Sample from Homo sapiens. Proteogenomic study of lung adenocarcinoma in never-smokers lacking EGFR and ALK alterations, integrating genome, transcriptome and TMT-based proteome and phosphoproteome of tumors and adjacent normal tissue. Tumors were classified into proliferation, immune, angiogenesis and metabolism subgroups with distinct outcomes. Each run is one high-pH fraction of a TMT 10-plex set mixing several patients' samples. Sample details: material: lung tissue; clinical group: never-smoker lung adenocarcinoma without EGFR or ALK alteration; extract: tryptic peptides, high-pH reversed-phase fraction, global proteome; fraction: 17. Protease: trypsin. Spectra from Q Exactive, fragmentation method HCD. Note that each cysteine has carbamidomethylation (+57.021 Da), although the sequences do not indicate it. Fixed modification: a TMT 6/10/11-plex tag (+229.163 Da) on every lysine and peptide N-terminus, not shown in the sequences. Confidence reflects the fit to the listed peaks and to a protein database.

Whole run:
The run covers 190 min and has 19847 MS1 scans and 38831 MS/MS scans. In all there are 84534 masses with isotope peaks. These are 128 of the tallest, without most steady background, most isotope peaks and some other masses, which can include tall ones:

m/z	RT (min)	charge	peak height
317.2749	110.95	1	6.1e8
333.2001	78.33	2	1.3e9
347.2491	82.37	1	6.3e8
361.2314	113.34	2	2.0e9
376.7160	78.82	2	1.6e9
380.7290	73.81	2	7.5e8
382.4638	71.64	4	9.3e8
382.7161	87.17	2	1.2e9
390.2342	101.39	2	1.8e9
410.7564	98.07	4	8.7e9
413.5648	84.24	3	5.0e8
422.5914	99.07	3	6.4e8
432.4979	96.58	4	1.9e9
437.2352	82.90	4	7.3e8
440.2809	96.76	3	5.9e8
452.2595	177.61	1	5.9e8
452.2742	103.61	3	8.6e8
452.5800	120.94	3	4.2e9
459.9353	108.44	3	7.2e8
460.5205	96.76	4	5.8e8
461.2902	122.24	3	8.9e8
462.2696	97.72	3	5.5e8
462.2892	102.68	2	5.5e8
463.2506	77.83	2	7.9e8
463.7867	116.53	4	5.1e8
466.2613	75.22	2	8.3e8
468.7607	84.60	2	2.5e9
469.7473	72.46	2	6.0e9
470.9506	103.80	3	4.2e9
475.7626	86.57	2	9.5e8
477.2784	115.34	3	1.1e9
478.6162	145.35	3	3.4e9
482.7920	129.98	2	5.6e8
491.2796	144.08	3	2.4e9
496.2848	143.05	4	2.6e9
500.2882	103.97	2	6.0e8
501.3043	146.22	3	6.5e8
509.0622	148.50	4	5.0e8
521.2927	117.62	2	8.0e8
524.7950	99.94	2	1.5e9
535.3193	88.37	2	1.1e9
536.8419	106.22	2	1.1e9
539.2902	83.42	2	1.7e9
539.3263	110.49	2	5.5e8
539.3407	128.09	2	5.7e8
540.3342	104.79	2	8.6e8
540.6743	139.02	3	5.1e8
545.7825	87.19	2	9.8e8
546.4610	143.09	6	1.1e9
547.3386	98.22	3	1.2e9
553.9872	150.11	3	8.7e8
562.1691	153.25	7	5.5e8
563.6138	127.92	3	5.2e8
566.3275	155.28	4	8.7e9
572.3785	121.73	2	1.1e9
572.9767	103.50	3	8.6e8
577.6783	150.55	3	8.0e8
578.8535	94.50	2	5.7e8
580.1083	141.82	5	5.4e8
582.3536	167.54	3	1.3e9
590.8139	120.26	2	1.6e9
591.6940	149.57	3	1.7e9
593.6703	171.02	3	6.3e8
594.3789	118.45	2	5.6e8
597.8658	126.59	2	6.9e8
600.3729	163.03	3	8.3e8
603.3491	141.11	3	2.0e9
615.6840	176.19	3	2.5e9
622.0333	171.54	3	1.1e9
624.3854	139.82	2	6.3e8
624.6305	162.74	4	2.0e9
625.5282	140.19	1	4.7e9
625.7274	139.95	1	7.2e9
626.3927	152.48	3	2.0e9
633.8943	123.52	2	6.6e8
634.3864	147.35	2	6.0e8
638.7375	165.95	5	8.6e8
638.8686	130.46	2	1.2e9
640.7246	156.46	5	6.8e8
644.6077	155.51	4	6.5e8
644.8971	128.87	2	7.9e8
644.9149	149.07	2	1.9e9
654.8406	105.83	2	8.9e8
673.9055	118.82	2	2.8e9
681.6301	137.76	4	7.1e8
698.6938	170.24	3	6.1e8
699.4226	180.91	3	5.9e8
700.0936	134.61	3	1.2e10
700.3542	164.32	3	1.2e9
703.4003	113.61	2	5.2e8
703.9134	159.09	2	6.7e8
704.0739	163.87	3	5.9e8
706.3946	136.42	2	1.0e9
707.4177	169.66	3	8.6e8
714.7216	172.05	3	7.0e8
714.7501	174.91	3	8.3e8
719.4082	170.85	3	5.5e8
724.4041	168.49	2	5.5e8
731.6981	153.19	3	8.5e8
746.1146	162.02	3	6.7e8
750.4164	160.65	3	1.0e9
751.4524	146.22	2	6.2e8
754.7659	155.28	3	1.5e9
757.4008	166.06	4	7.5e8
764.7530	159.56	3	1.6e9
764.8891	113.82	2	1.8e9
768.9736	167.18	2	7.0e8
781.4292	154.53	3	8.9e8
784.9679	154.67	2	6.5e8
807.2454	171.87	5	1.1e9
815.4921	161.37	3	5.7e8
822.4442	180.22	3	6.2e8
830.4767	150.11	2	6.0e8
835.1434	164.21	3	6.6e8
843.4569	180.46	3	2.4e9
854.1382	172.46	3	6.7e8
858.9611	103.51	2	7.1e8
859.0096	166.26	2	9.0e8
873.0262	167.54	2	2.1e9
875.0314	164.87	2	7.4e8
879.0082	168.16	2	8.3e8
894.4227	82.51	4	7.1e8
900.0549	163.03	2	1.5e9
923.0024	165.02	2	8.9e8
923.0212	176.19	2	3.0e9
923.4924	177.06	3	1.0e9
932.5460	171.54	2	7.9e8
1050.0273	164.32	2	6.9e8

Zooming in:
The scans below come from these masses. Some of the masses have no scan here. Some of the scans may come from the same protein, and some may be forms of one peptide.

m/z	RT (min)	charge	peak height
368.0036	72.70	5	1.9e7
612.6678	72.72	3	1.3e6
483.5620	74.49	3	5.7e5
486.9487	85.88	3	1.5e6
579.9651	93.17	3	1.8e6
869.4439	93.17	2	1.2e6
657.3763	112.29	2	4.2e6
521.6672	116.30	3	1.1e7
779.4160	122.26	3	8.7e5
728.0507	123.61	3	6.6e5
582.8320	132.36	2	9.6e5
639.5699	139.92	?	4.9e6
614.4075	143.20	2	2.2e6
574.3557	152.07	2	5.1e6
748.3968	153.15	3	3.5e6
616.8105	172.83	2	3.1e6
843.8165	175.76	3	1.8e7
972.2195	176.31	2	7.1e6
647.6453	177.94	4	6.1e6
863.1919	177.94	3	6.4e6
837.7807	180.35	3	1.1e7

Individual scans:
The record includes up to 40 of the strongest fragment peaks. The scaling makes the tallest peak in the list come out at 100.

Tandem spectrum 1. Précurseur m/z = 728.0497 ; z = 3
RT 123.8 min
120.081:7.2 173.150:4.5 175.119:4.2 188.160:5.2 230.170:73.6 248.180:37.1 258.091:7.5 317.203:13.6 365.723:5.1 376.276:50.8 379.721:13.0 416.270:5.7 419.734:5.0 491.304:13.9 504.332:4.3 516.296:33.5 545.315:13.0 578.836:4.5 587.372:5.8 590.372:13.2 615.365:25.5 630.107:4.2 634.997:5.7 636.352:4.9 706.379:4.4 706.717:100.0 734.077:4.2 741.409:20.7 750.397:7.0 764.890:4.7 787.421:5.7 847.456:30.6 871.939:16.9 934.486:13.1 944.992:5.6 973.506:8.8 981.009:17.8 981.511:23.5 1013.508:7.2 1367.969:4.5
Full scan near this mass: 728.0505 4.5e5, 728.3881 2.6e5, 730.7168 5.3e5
Fragment annotation: {"376.276": "y1", "491.304": "y2", "590.372": "y3", "750.397": "y4", "847.456": "y5", "934.486": "y6", "317.203": "b1", "416.270": "b2", "545.315": "b3", "379.721": "b5++", "741.409": "b5-NH3", "419.734": "b6-NH3++", "706.717": "prec-CH4SO+++", "120.081": "immonium F", "230.170": "tag ion"}
Peptide: SVEGRPM[Oxidation]FVSPCVDK [99%]

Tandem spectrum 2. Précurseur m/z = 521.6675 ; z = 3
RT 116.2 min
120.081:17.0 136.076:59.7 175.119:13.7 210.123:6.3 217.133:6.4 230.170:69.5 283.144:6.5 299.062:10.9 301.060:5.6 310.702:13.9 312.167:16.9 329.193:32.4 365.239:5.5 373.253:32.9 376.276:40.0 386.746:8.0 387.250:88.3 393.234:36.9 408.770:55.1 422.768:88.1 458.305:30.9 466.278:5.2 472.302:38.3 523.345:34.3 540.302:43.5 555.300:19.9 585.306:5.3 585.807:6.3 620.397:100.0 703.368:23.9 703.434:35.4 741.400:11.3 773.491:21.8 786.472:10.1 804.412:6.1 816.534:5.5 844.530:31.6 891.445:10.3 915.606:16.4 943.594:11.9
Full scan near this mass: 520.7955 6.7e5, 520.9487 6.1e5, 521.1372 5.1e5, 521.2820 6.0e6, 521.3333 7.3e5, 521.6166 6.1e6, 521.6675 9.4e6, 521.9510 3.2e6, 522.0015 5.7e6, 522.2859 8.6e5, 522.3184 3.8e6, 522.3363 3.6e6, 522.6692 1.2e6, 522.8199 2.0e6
Fragment annotation: {"376.276": "y1", "523.345": "y2", "620.397": "y3", "310.702": "y3++", "773.491": "b3", "387.250": "b3++", "844.530": "b4", "422.768": "b4++", "943.594": "b5", "472.302": "b5++", "816.534": "a4", "915.606": "a5", "120.081": "immonium F", "230.170": "tag ion"}
Peptide: KGEAVPFK [99%]
Probably co-isolated: YFYTSVSRPGR, charge 3, m/z 521.28; its peaks: y1 175.119, y3 329.193, b2 540.302, b3 703.368, b4 804.412, b5 891.445

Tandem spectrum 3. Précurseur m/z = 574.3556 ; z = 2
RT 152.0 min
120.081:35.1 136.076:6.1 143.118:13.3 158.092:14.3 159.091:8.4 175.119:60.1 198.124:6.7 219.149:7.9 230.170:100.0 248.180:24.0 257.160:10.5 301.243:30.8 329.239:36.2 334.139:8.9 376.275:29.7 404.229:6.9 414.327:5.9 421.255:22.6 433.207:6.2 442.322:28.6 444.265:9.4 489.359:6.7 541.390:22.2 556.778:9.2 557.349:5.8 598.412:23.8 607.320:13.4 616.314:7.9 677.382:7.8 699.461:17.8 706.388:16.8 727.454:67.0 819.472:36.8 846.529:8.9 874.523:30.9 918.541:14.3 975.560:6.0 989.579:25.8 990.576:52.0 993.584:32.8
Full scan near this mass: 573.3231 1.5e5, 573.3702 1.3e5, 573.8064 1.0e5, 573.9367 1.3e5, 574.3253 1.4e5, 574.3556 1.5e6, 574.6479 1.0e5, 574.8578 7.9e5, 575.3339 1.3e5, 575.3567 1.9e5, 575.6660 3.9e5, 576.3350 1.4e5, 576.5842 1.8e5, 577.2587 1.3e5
Fragment annotation: {"175.119": "y1", "421.255": "y3", "607.320": "y5", "706.388": "y6", "819.472": "y7", "329.239": "b1", "442.322": "b2", "541.390": "b3", "598.412": "b4", "727.454": "b5", "874.523": "b6", "158.092": "y1-NH3", "257.160": "y2-NH3", "404.229": "y3-NH3", "301.243": "a1", "414.327": "a2", "699.461": "a5", "846.529": "a6", "334.139": "internal GEF", "433.207": "internal VGEF", "120.081": "immonium F", "230.170": "tag ion"}
Peptide: VLVGEFVR [99%]

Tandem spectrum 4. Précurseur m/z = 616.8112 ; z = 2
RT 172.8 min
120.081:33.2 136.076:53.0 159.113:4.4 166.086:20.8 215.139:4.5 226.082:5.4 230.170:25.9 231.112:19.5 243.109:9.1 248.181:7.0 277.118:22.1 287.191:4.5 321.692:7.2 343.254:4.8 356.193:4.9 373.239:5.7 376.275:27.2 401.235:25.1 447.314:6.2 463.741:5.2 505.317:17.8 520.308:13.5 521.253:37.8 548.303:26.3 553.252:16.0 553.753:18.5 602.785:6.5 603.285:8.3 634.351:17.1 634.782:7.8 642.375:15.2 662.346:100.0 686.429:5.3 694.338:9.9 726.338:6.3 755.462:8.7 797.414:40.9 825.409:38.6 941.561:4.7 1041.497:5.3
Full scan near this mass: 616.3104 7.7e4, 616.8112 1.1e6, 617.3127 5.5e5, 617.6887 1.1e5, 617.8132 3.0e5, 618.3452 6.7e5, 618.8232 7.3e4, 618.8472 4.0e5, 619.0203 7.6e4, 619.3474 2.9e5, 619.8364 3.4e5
Fragment annotation: {"166.086": "y1", "287.191": "b1", "401.235": "b2", "548.303": "b3", "662.346": "b4", "825.409": "b5", "277.118": "y2-H2O", "373.239": "a2", "520.308": "a3", "634.351": "a4", "797.414": "a5", "120.081": "immonium F", "136.076": "immonium Y", "230.170": "tag ion"}
Peptide: GNFNYIEF [99%]

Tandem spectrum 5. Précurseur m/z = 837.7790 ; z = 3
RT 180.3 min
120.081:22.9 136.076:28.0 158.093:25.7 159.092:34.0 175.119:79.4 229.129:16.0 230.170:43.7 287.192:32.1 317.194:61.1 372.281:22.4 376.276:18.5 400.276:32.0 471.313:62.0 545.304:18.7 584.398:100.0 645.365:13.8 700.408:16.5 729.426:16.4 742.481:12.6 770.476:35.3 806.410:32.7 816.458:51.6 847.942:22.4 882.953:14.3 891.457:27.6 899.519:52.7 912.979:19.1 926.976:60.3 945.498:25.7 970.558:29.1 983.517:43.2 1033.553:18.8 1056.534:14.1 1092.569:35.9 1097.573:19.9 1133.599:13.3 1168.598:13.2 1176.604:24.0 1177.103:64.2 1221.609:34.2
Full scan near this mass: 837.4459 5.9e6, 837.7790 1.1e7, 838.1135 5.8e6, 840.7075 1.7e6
Fragment annotation: {"175.119": "y1", "317.194": "y3", "545.304": "y5", "729.426": "y7", "816.458": "y8", "945.498": "y9", "1092.569": "y10", "1221.609": "y11", "806.410": "y14++", "287.192": "b1", "400.276": "b2", "471.313": "b3", "584.398": "b4", "770.476": "b5", "899.519": "b6", "970.558": "b7", "645.365": "b9++", "847.942": "b12++", "891.457": "b13++", "926.976": "b14++", "983.517": "b15++", "1097.573": "b17++", "158.093": "y1-NH3", "229.129": "y2-NH3", "372.281": "a2", "742.481": "a5", "120.081": "immonium F", "136.076": "immonium Y", "159.092": "immonium W", "230.170": "tag ion"}
Peptide: GLALWEAYREFESAIVEAAR as its M+1 isotope [99%]

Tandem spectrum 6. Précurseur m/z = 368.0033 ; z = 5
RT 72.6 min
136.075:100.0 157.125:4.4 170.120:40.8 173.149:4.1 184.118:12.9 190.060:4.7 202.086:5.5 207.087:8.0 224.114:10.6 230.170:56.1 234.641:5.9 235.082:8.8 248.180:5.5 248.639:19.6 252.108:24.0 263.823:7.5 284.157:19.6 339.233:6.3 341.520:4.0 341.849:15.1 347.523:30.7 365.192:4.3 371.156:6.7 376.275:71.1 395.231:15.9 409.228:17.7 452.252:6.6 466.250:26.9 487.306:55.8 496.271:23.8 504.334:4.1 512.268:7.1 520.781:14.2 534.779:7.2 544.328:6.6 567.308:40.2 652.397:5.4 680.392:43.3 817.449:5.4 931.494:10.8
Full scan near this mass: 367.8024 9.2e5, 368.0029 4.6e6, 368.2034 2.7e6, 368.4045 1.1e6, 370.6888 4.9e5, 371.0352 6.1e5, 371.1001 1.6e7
Fragment annotation: {"376.275": "y1", "504.334": "y2", "184.118": "b1++", "496.271": "b2", "248.639": "b2++", "567.308": "b3", "284.157": "b3++", "680.392": "b4", "817.449": "b5", "409.228": "b5++", "931.494": "b6", "466.250": "b6++", "534.779": "b7++", "487.306": "y2-NH3", "339.233": "a1", "652.397": "a4", "224.114": "internal HN-CO", "252.108": "internal HN", "365.192": "internal LHN", "136.075": "immonium Y", "230.170": "tag ion"}
Peptide: HEALHNHYTQK [99%]

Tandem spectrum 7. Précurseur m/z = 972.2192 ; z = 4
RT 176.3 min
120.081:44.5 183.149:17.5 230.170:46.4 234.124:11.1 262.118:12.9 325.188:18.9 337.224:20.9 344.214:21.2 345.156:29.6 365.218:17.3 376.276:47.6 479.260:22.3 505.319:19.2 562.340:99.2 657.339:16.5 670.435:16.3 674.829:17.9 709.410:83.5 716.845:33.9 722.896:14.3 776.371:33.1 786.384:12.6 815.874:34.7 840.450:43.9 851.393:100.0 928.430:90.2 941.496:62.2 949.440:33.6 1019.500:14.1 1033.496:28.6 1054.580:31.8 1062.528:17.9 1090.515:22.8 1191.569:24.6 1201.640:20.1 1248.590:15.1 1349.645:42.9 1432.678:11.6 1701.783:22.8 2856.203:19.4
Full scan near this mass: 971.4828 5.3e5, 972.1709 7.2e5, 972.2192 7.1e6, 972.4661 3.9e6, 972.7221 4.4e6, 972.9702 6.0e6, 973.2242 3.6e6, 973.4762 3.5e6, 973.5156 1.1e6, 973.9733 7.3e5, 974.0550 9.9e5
Fragment annotation: {"376.276": "y1", "505.319": "y2", "562.340": "y3", "709.410": "y4", "840.450": "y5", "941.496": "y6", "1054.580": "y7", "1201.640": "y8", "344.214": "b1", "657.339": "b4", "786.384": "b5", "949.440": "b6", "1062.528": "b7", "1248.590": "b9", "234.124": "internal NF-CO", "262.118": "internal NF", "325.188": "internal PIN", "365.218": "internal PGPI", "479.260": "internal PGPIN", "120.081": "immonium F", "230.170": "tag ion"}
Peptide: NPTDEYLDAMMNEAPGPINFTMFLTMFGEK as its M+3 isotope [80%]; NPTDEYLDAMMN[Deamidated]EAPGPINFTMFLTMFGEK as its M+2 isotope [5%]; NPTDEYLDAMMNEAPGPIN[Deamidated]FTMFLTMFGEK as its M+2 isotope [5%]

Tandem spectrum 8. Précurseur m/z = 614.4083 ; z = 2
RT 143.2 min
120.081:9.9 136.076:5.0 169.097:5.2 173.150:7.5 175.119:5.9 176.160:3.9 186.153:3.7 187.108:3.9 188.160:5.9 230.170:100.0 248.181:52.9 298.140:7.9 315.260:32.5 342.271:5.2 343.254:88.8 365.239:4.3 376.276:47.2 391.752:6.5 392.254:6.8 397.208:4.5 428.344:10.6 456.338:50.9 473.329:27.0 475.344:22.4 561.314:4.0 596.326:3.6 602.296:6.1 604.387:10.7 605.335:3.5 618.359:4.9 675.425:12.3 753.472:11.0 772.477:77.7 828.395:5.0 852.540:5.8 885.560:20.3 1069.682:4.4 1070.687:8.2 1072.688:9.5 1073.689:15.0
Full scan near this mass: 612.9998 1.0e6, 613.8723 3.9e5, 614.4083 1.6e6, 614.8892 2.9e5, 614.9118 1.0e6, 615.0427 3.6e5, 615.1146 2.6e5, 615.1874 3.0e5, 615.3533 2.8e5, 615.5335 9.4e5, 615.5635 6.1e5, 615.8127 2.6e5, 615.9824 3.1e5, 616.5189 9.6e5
Fragment annotation: {"376.276": "y1", "475.344": "y2", "604.387": "y3", "675.425": "y4", "772.477": "y5", "885.560": "y6", "343.254": "b1", "456.338": "b2", "753.472": "b5", "852.540": "b6", "315.260": "a1", "428.344": "a2", "169.097": "internal PA", "298.140": "internal PAE", "397.208": "internal PAEV", "230.170": "tag ion"}
Peptide: LLPAEVK [99%]

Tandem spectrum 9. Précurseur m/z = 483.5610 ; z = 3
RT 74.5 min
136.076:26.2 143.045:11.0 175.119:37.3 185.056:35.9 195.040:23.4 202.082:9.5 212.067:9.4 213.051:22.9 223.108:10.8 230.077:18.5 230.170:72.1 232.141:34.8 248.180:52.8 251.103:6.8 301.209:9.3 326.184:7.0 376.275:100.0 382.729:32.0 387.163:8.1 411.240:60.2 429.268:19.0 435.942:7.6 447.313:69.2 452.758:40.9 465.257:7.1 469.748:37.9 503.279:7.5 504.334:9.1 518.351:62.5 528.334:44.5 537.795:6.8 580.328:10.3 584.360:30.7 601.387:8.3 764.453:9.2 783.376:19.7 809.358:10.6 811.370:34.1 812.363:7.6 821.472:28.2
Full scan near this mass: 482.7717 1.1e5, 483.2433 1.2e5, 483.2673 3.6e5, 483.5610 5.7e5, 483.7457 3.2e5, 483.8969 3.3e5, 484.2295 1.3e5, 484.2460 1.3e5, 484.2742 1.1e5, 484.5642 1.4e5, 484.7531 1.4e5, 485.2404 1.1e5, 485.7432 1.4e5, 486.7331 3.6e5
Fragment annotation: no ion series assigned
Peptide: unidentified

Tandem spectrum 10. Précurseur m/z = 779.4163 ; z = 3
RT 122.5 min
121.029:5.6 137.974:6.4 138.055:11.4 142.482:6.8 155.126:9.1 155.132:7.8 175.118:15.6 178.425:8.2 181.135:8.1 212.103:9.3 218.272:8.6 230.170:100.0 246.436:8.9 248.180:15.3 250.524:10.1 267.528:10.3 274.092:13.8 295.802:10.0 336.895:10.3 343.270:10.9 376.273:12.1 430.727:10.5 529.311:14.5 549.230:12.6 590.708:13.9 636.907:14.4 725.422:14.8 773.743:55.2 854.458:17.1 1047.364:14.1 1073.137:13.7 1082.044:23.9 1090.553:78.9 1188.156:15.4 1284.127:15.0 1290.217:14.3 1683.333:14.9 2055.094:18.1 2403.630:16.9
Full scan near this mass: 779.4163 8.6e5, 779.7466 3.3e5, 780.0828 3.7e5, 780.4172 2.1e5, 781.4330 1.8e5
Fragment annotation: no ion series assigned
Peptide: no peptide assigned

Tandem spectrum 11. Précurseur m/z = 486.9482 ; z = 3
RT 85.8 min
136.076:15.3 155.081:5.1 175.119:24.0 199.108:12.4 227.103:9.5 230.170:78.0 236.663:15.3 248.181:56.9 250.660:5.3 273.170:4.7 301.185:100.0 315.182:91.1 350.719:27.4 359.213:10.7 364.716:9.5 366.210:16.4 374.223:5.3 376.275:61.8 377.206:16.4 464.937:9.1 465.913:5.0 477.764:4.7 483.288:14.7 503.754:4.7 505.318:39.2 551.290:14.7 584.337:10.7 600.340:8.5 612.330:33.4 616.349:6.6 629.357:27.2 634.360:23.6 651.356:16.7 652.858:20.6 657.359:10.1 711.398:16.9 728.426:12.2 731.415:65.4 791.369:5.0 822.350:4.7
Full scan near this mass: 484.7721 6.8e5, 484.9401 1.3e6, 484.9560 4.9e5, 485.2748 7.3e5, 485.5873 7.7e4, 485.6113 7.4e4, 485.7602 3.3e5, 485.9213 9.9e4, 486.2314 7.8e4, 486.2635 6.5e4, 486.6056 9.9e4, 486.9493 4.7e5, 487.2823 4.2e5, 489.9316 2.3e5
Fragment annotation: {"376.275": "y1", "505.318": "y2", "634.360": "y3", "731.415": "y4", "366.210": "y4++", "250.660": "b2++", "629.357": "b3", "315.182": "b3++", "728.426": "b4", "364.716": "b4++", "477.764": "b6++", "616.349": "y3-H2O", "483.288": "b2-NH3", "612.330": "b3-NH3", "711.398": "b4-NH3", "199.108": "internal PE-CO", "227.103": "internal PE", "230.170": "tag ion"}
Peptide: RNEVPEEK [99%]

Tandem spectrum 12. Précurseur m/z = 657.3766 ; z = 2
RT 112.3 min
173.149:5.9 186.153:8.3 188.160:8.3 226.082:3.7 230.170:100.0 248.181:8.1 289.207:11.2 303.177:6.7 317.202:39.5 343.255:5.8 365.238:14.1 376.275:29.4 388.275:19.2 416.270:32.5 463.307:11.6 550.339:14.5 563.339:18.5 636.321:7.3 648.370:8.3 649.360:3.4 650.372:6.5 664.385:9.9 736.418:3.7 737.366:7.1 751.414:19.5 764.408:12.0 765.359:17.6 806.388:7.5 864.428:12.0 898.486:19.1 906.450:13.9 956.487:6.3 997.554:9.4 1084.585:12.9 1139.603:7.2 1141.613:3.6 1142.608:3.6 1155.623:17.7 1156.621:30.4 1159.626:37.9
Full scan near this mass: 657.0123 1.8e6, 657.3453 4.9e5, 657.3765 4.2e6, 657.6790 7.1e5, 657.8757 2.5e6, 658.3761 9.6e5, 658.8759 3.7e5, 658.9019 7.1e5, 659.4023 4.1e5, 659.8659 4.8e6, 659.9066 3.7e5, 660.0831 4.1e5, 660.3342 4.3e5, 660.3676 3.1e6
Fragment annotation: {"376.275": "y1", "463.307": "y2", "550.339": "y3", "664.385": "y4", "751.414": "y5", "898.486": "y6", "997.554": "y7", "317.202": "b1", "416.270": "b2", "563.339": "b3", "650.372": "b4", "764.408": "b5", "289.207": "a1", "388.275": "a2", "736.418": "a5", "648.370": "prec-H2O++", "230.170": "tag ion"}
Peptide: SVFSNSSK [99%]

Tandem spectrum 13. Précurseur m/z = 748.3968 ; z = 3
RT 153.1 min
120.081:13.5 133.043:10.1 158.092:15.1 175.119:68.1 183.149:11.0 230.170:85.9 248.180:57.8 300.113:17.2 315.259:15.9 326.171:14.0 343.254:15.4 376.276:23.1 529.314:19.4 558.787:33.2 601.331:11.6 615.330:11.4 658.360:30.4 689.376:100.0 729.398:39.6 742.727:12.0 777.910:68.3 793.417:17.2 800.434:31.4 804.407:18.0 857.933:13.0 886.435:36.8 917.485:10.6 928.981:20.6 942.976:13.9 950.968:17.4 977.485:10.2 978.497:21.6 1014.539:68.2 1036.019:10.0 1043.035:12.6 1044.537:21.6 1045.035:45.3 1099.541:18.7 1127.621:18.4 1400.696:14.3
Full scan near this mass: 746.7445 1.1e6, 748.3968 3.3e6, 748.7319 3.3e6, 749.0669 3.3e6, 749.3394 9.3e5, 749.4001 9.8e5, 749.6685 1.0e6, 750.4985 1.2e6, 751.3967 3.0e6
Fragment annotation: {"175.119": "y1", "689.376": "y6", "804.407": "y7", "917.485": "y8", "1014.539": "y9", "1127.621": "y10", "793.417": "y14++", "950.968": "y17++", "343.254": "b1", "529.314": "b3", "658.360": "b4", "729.398": "b5", "800.434": "b6", "558.787": "b8++", "615.330": "b9++", "777.910": "b12++", "857.933": "b13++", "886.435": "b14++", "942.976": "b15++", "978.497": "b16++", "158.092": "y1-NH3", "1099.541": "b8-NH3", "315.259": "a1", "742.727": "prec-NH3+++", "326.171": "internal PLD", "133.043": "immonium C(cam)", "230.170": "tag ion"}
Peptide: LGEEAACRLPLDCGLALR [99%]

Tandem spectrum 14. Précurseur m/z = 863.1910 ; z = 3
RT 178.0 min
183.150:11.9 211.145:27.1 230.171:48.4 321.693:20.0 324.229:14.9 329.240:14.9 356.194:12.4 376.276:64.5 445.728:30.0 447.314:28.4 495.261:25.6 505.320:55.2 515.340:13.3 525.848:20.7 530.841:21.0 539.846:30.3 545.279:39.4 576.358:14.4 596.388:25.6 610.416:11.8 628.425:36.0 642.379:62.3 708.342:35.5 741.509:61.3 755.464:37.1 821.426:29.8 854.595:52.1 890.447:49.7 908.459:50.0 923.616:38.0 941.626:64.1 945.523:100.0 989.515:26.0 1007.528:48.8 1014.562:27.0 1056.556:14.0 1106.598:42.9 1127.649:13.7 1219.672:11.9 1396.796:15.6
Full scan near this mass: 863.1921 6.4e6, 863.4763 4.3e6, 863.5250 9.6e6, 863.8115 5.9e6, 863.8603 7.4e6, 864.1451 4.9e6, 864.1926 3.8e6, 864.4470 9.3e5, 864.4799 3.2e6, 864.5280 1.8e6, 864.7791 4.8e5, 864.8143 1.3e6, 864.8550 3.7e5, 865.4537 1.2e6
Fragment annotation: {"376.276": "y1", "447.314": "y2", "576.358": "y3", "945.523": "y7", "1396.796": "y11", "329.240": "b1", "515.340": "b3", "628.425": "b4", "741.509": "b5", "854.595": "b6", "941.626": "b7", "539.846": "b8++", "596.388": "b9++", "1056.556": "y8-NH3", "610.416": "b4-H2O", "923.616": "b7-H2O", "530.841": "b8-H2O++", "183.150": "internal LP-CO", "211.145": "internal LP", "324.229": "internal LPL", "230.171": "tag ion"}
Peptide: VVSLLLSHLPLLQPGNTEAK [99%]

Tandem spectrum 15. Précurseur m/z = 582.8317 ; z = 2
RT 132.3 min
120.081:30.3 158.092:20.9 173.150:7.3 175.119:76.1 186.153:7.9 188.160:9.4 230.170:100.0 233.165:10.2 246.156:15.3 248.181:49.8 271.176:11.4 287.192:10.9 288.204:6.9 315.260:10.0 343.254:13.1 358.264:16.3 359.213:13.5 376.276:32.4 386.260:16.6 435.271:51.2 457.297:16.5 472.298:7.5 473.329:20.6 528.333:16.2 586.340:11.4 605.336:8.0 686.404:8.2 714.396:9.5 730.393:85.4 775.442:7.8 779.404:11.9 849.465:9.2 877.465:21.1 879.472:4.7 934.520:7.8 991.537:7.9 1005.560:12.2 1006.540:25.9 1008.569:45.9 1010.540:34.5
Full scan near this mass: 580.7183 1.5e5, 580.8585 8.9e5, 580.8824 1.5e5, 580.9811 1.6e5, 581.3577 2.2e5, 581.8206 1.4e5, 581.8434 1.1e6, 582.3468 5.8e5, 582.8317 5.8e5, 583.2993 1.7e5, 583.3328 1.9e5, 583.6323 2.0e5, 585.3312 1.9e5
Fragment annotation: {"175.119": "y1", "288.204": "y2", "435.271": "y3", "779.404": "y7", "287.192": "b1", "386.260": "b2", "457.297": "b3", "528.333": "b4", "730.393": "b6", "877.465": "b7", "158.092": "y1-NH3", "271.176": "y2-NH3", "358.264": "a2", "849.465": "a7", "120.081": "immonium F", "230.170": "tag ion"}
Peptide: GVAASDFIR [99%]

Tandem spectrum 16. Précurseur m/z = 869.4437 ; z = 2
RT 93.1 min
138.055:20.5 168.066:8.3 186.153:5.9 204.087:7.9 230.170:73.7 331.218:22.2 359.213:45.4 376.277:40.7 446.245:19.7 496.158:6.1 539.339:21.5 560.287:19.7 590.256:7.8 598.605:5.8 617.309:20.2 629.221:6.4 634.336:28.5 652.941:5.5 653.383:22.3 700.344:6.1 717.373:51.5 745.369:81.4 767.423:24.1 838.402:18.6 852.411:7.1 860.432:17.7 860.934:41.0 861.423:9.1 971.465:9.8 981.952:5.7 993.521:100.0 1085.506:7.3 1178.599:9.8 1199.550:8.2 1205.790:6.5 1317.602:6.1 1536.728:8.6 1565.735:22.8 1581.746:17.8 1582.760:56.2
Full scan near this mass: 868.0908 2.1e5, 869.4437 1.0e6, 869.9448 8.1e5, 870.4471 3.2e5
Fragment annotation: {"376.277": "y1", "539.339": "y2", "653.383": "y3", "767.423": "y4", "993.521": "y6", "1178.599": "y8", "359.213": "b1", "446.245": "b2", "560.287": "b3", "617.309": "b4", "745.369": "b5", "971.465": "b7", "1085.506": "b8", "1199.550": "b9", "331.218": "a1", "717.373": "a5", "860.432": "prec-H2O++", "860.934": "prec-NH3++", "230.170": "tag ion"}
Peptide: ESNGQPENNYK [99%]

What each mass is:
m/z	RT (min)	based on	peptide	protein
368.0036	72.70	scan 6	HEALHNHYTQK	Immunoglobulin gamma-1 heavy chain (P0DOX5) (or a close relative)
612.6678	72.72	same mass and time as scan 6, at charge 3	HEALHNHYTQK	Immunoglobulin gamma-1 heavy chain (P0DOX5) (or a close relative)
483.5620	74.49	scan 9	no label	-
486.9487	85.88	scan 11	RNEVPEEK	ATP2B4
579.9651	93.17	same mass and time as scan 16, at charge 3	ESNGQPENNYK	Immunoglobulin gamma-1 heavy chain (P0DOX5) (or a close relative)
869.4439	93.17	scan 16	ESNGQPENNYK	Immunoglobulin gamma-1 heavy chain (P0DOX5) (or a close relative)
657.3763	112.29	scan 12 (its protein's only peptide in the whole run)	SVFSNSSK	FMO3 (rests on one peptide)
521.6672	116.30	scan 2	KGEAVPFK	ATP2B4
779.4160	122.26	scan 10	no label	-
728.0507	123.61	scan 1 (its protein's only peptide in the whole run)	SVEGRPM[Oxidation]FVSPCVDK	SART3 (rests on one peptide)
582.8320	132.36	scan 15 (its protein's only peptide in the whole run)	GVAASDFIR	NLRC4 (rests on one peptide)
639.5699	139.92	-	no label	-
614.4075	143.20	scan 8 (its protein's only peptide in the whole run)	LLPAEVK	WIZ (rests on one peptide)
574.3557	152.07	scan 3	VLVGEFVR	PARP12
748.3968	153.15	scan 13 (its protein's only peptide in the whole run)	LGEEAACRLPLDCGLALR	TSPYL5 (rests on one peptide)
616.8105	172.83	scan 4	GNFNYIEF	MYL12A (or a close relative)
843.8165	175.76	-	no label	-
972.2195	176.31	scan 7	NPTDEYLDAMMNEAPGPINFTMFLTMFGEK as its M+3 isotope (uncertain)	MYL12A
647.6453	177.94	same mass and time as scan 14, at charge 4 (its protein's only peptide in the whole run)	VVSLLLSHLPLLQPGNTEAK	SAMD4B (rests on one peptide)
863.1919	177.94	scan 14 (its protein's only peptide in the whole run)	VVSLLLSHLPLLQPGNTEAK	SAMD4B (rests on one peptide)
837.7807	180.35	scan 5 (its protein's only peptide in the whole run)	GLALWEAYREFESAIVEAAR as its M+1 isotope	SART3 (rests on one peptide)

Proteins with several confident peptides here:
- Scans 1 and 5: 2 peptides of Spliceosome associated factor 3, U4/U6 recycling protein (SART3, Q15020). These scans cover residues 224-243 and 769-783 of its 963 residues.
- Scans 2 and 11: 2 peptides of Plasma membrane calcium-transporting ATPase 4 (ATP2B4, P23634). These scans cover residues 554-561 and 608-615 of its 1241 residues.
- Scans 4 and 7: 2 peptides of Myosin regulatory light chain 12A (MYL12A, P19105). These scans cover residues 63-92 and 151-158 of its 171 residues. 1 of the peptides could also come from a close relative.
- Scans 6 and 16: 2 peptides of Immunoglobulin gamma-1 heavy chain (P0DOX5). These scans cover residues 384-394 and 431-441 of its 449 residues. Each could also come from a close relative.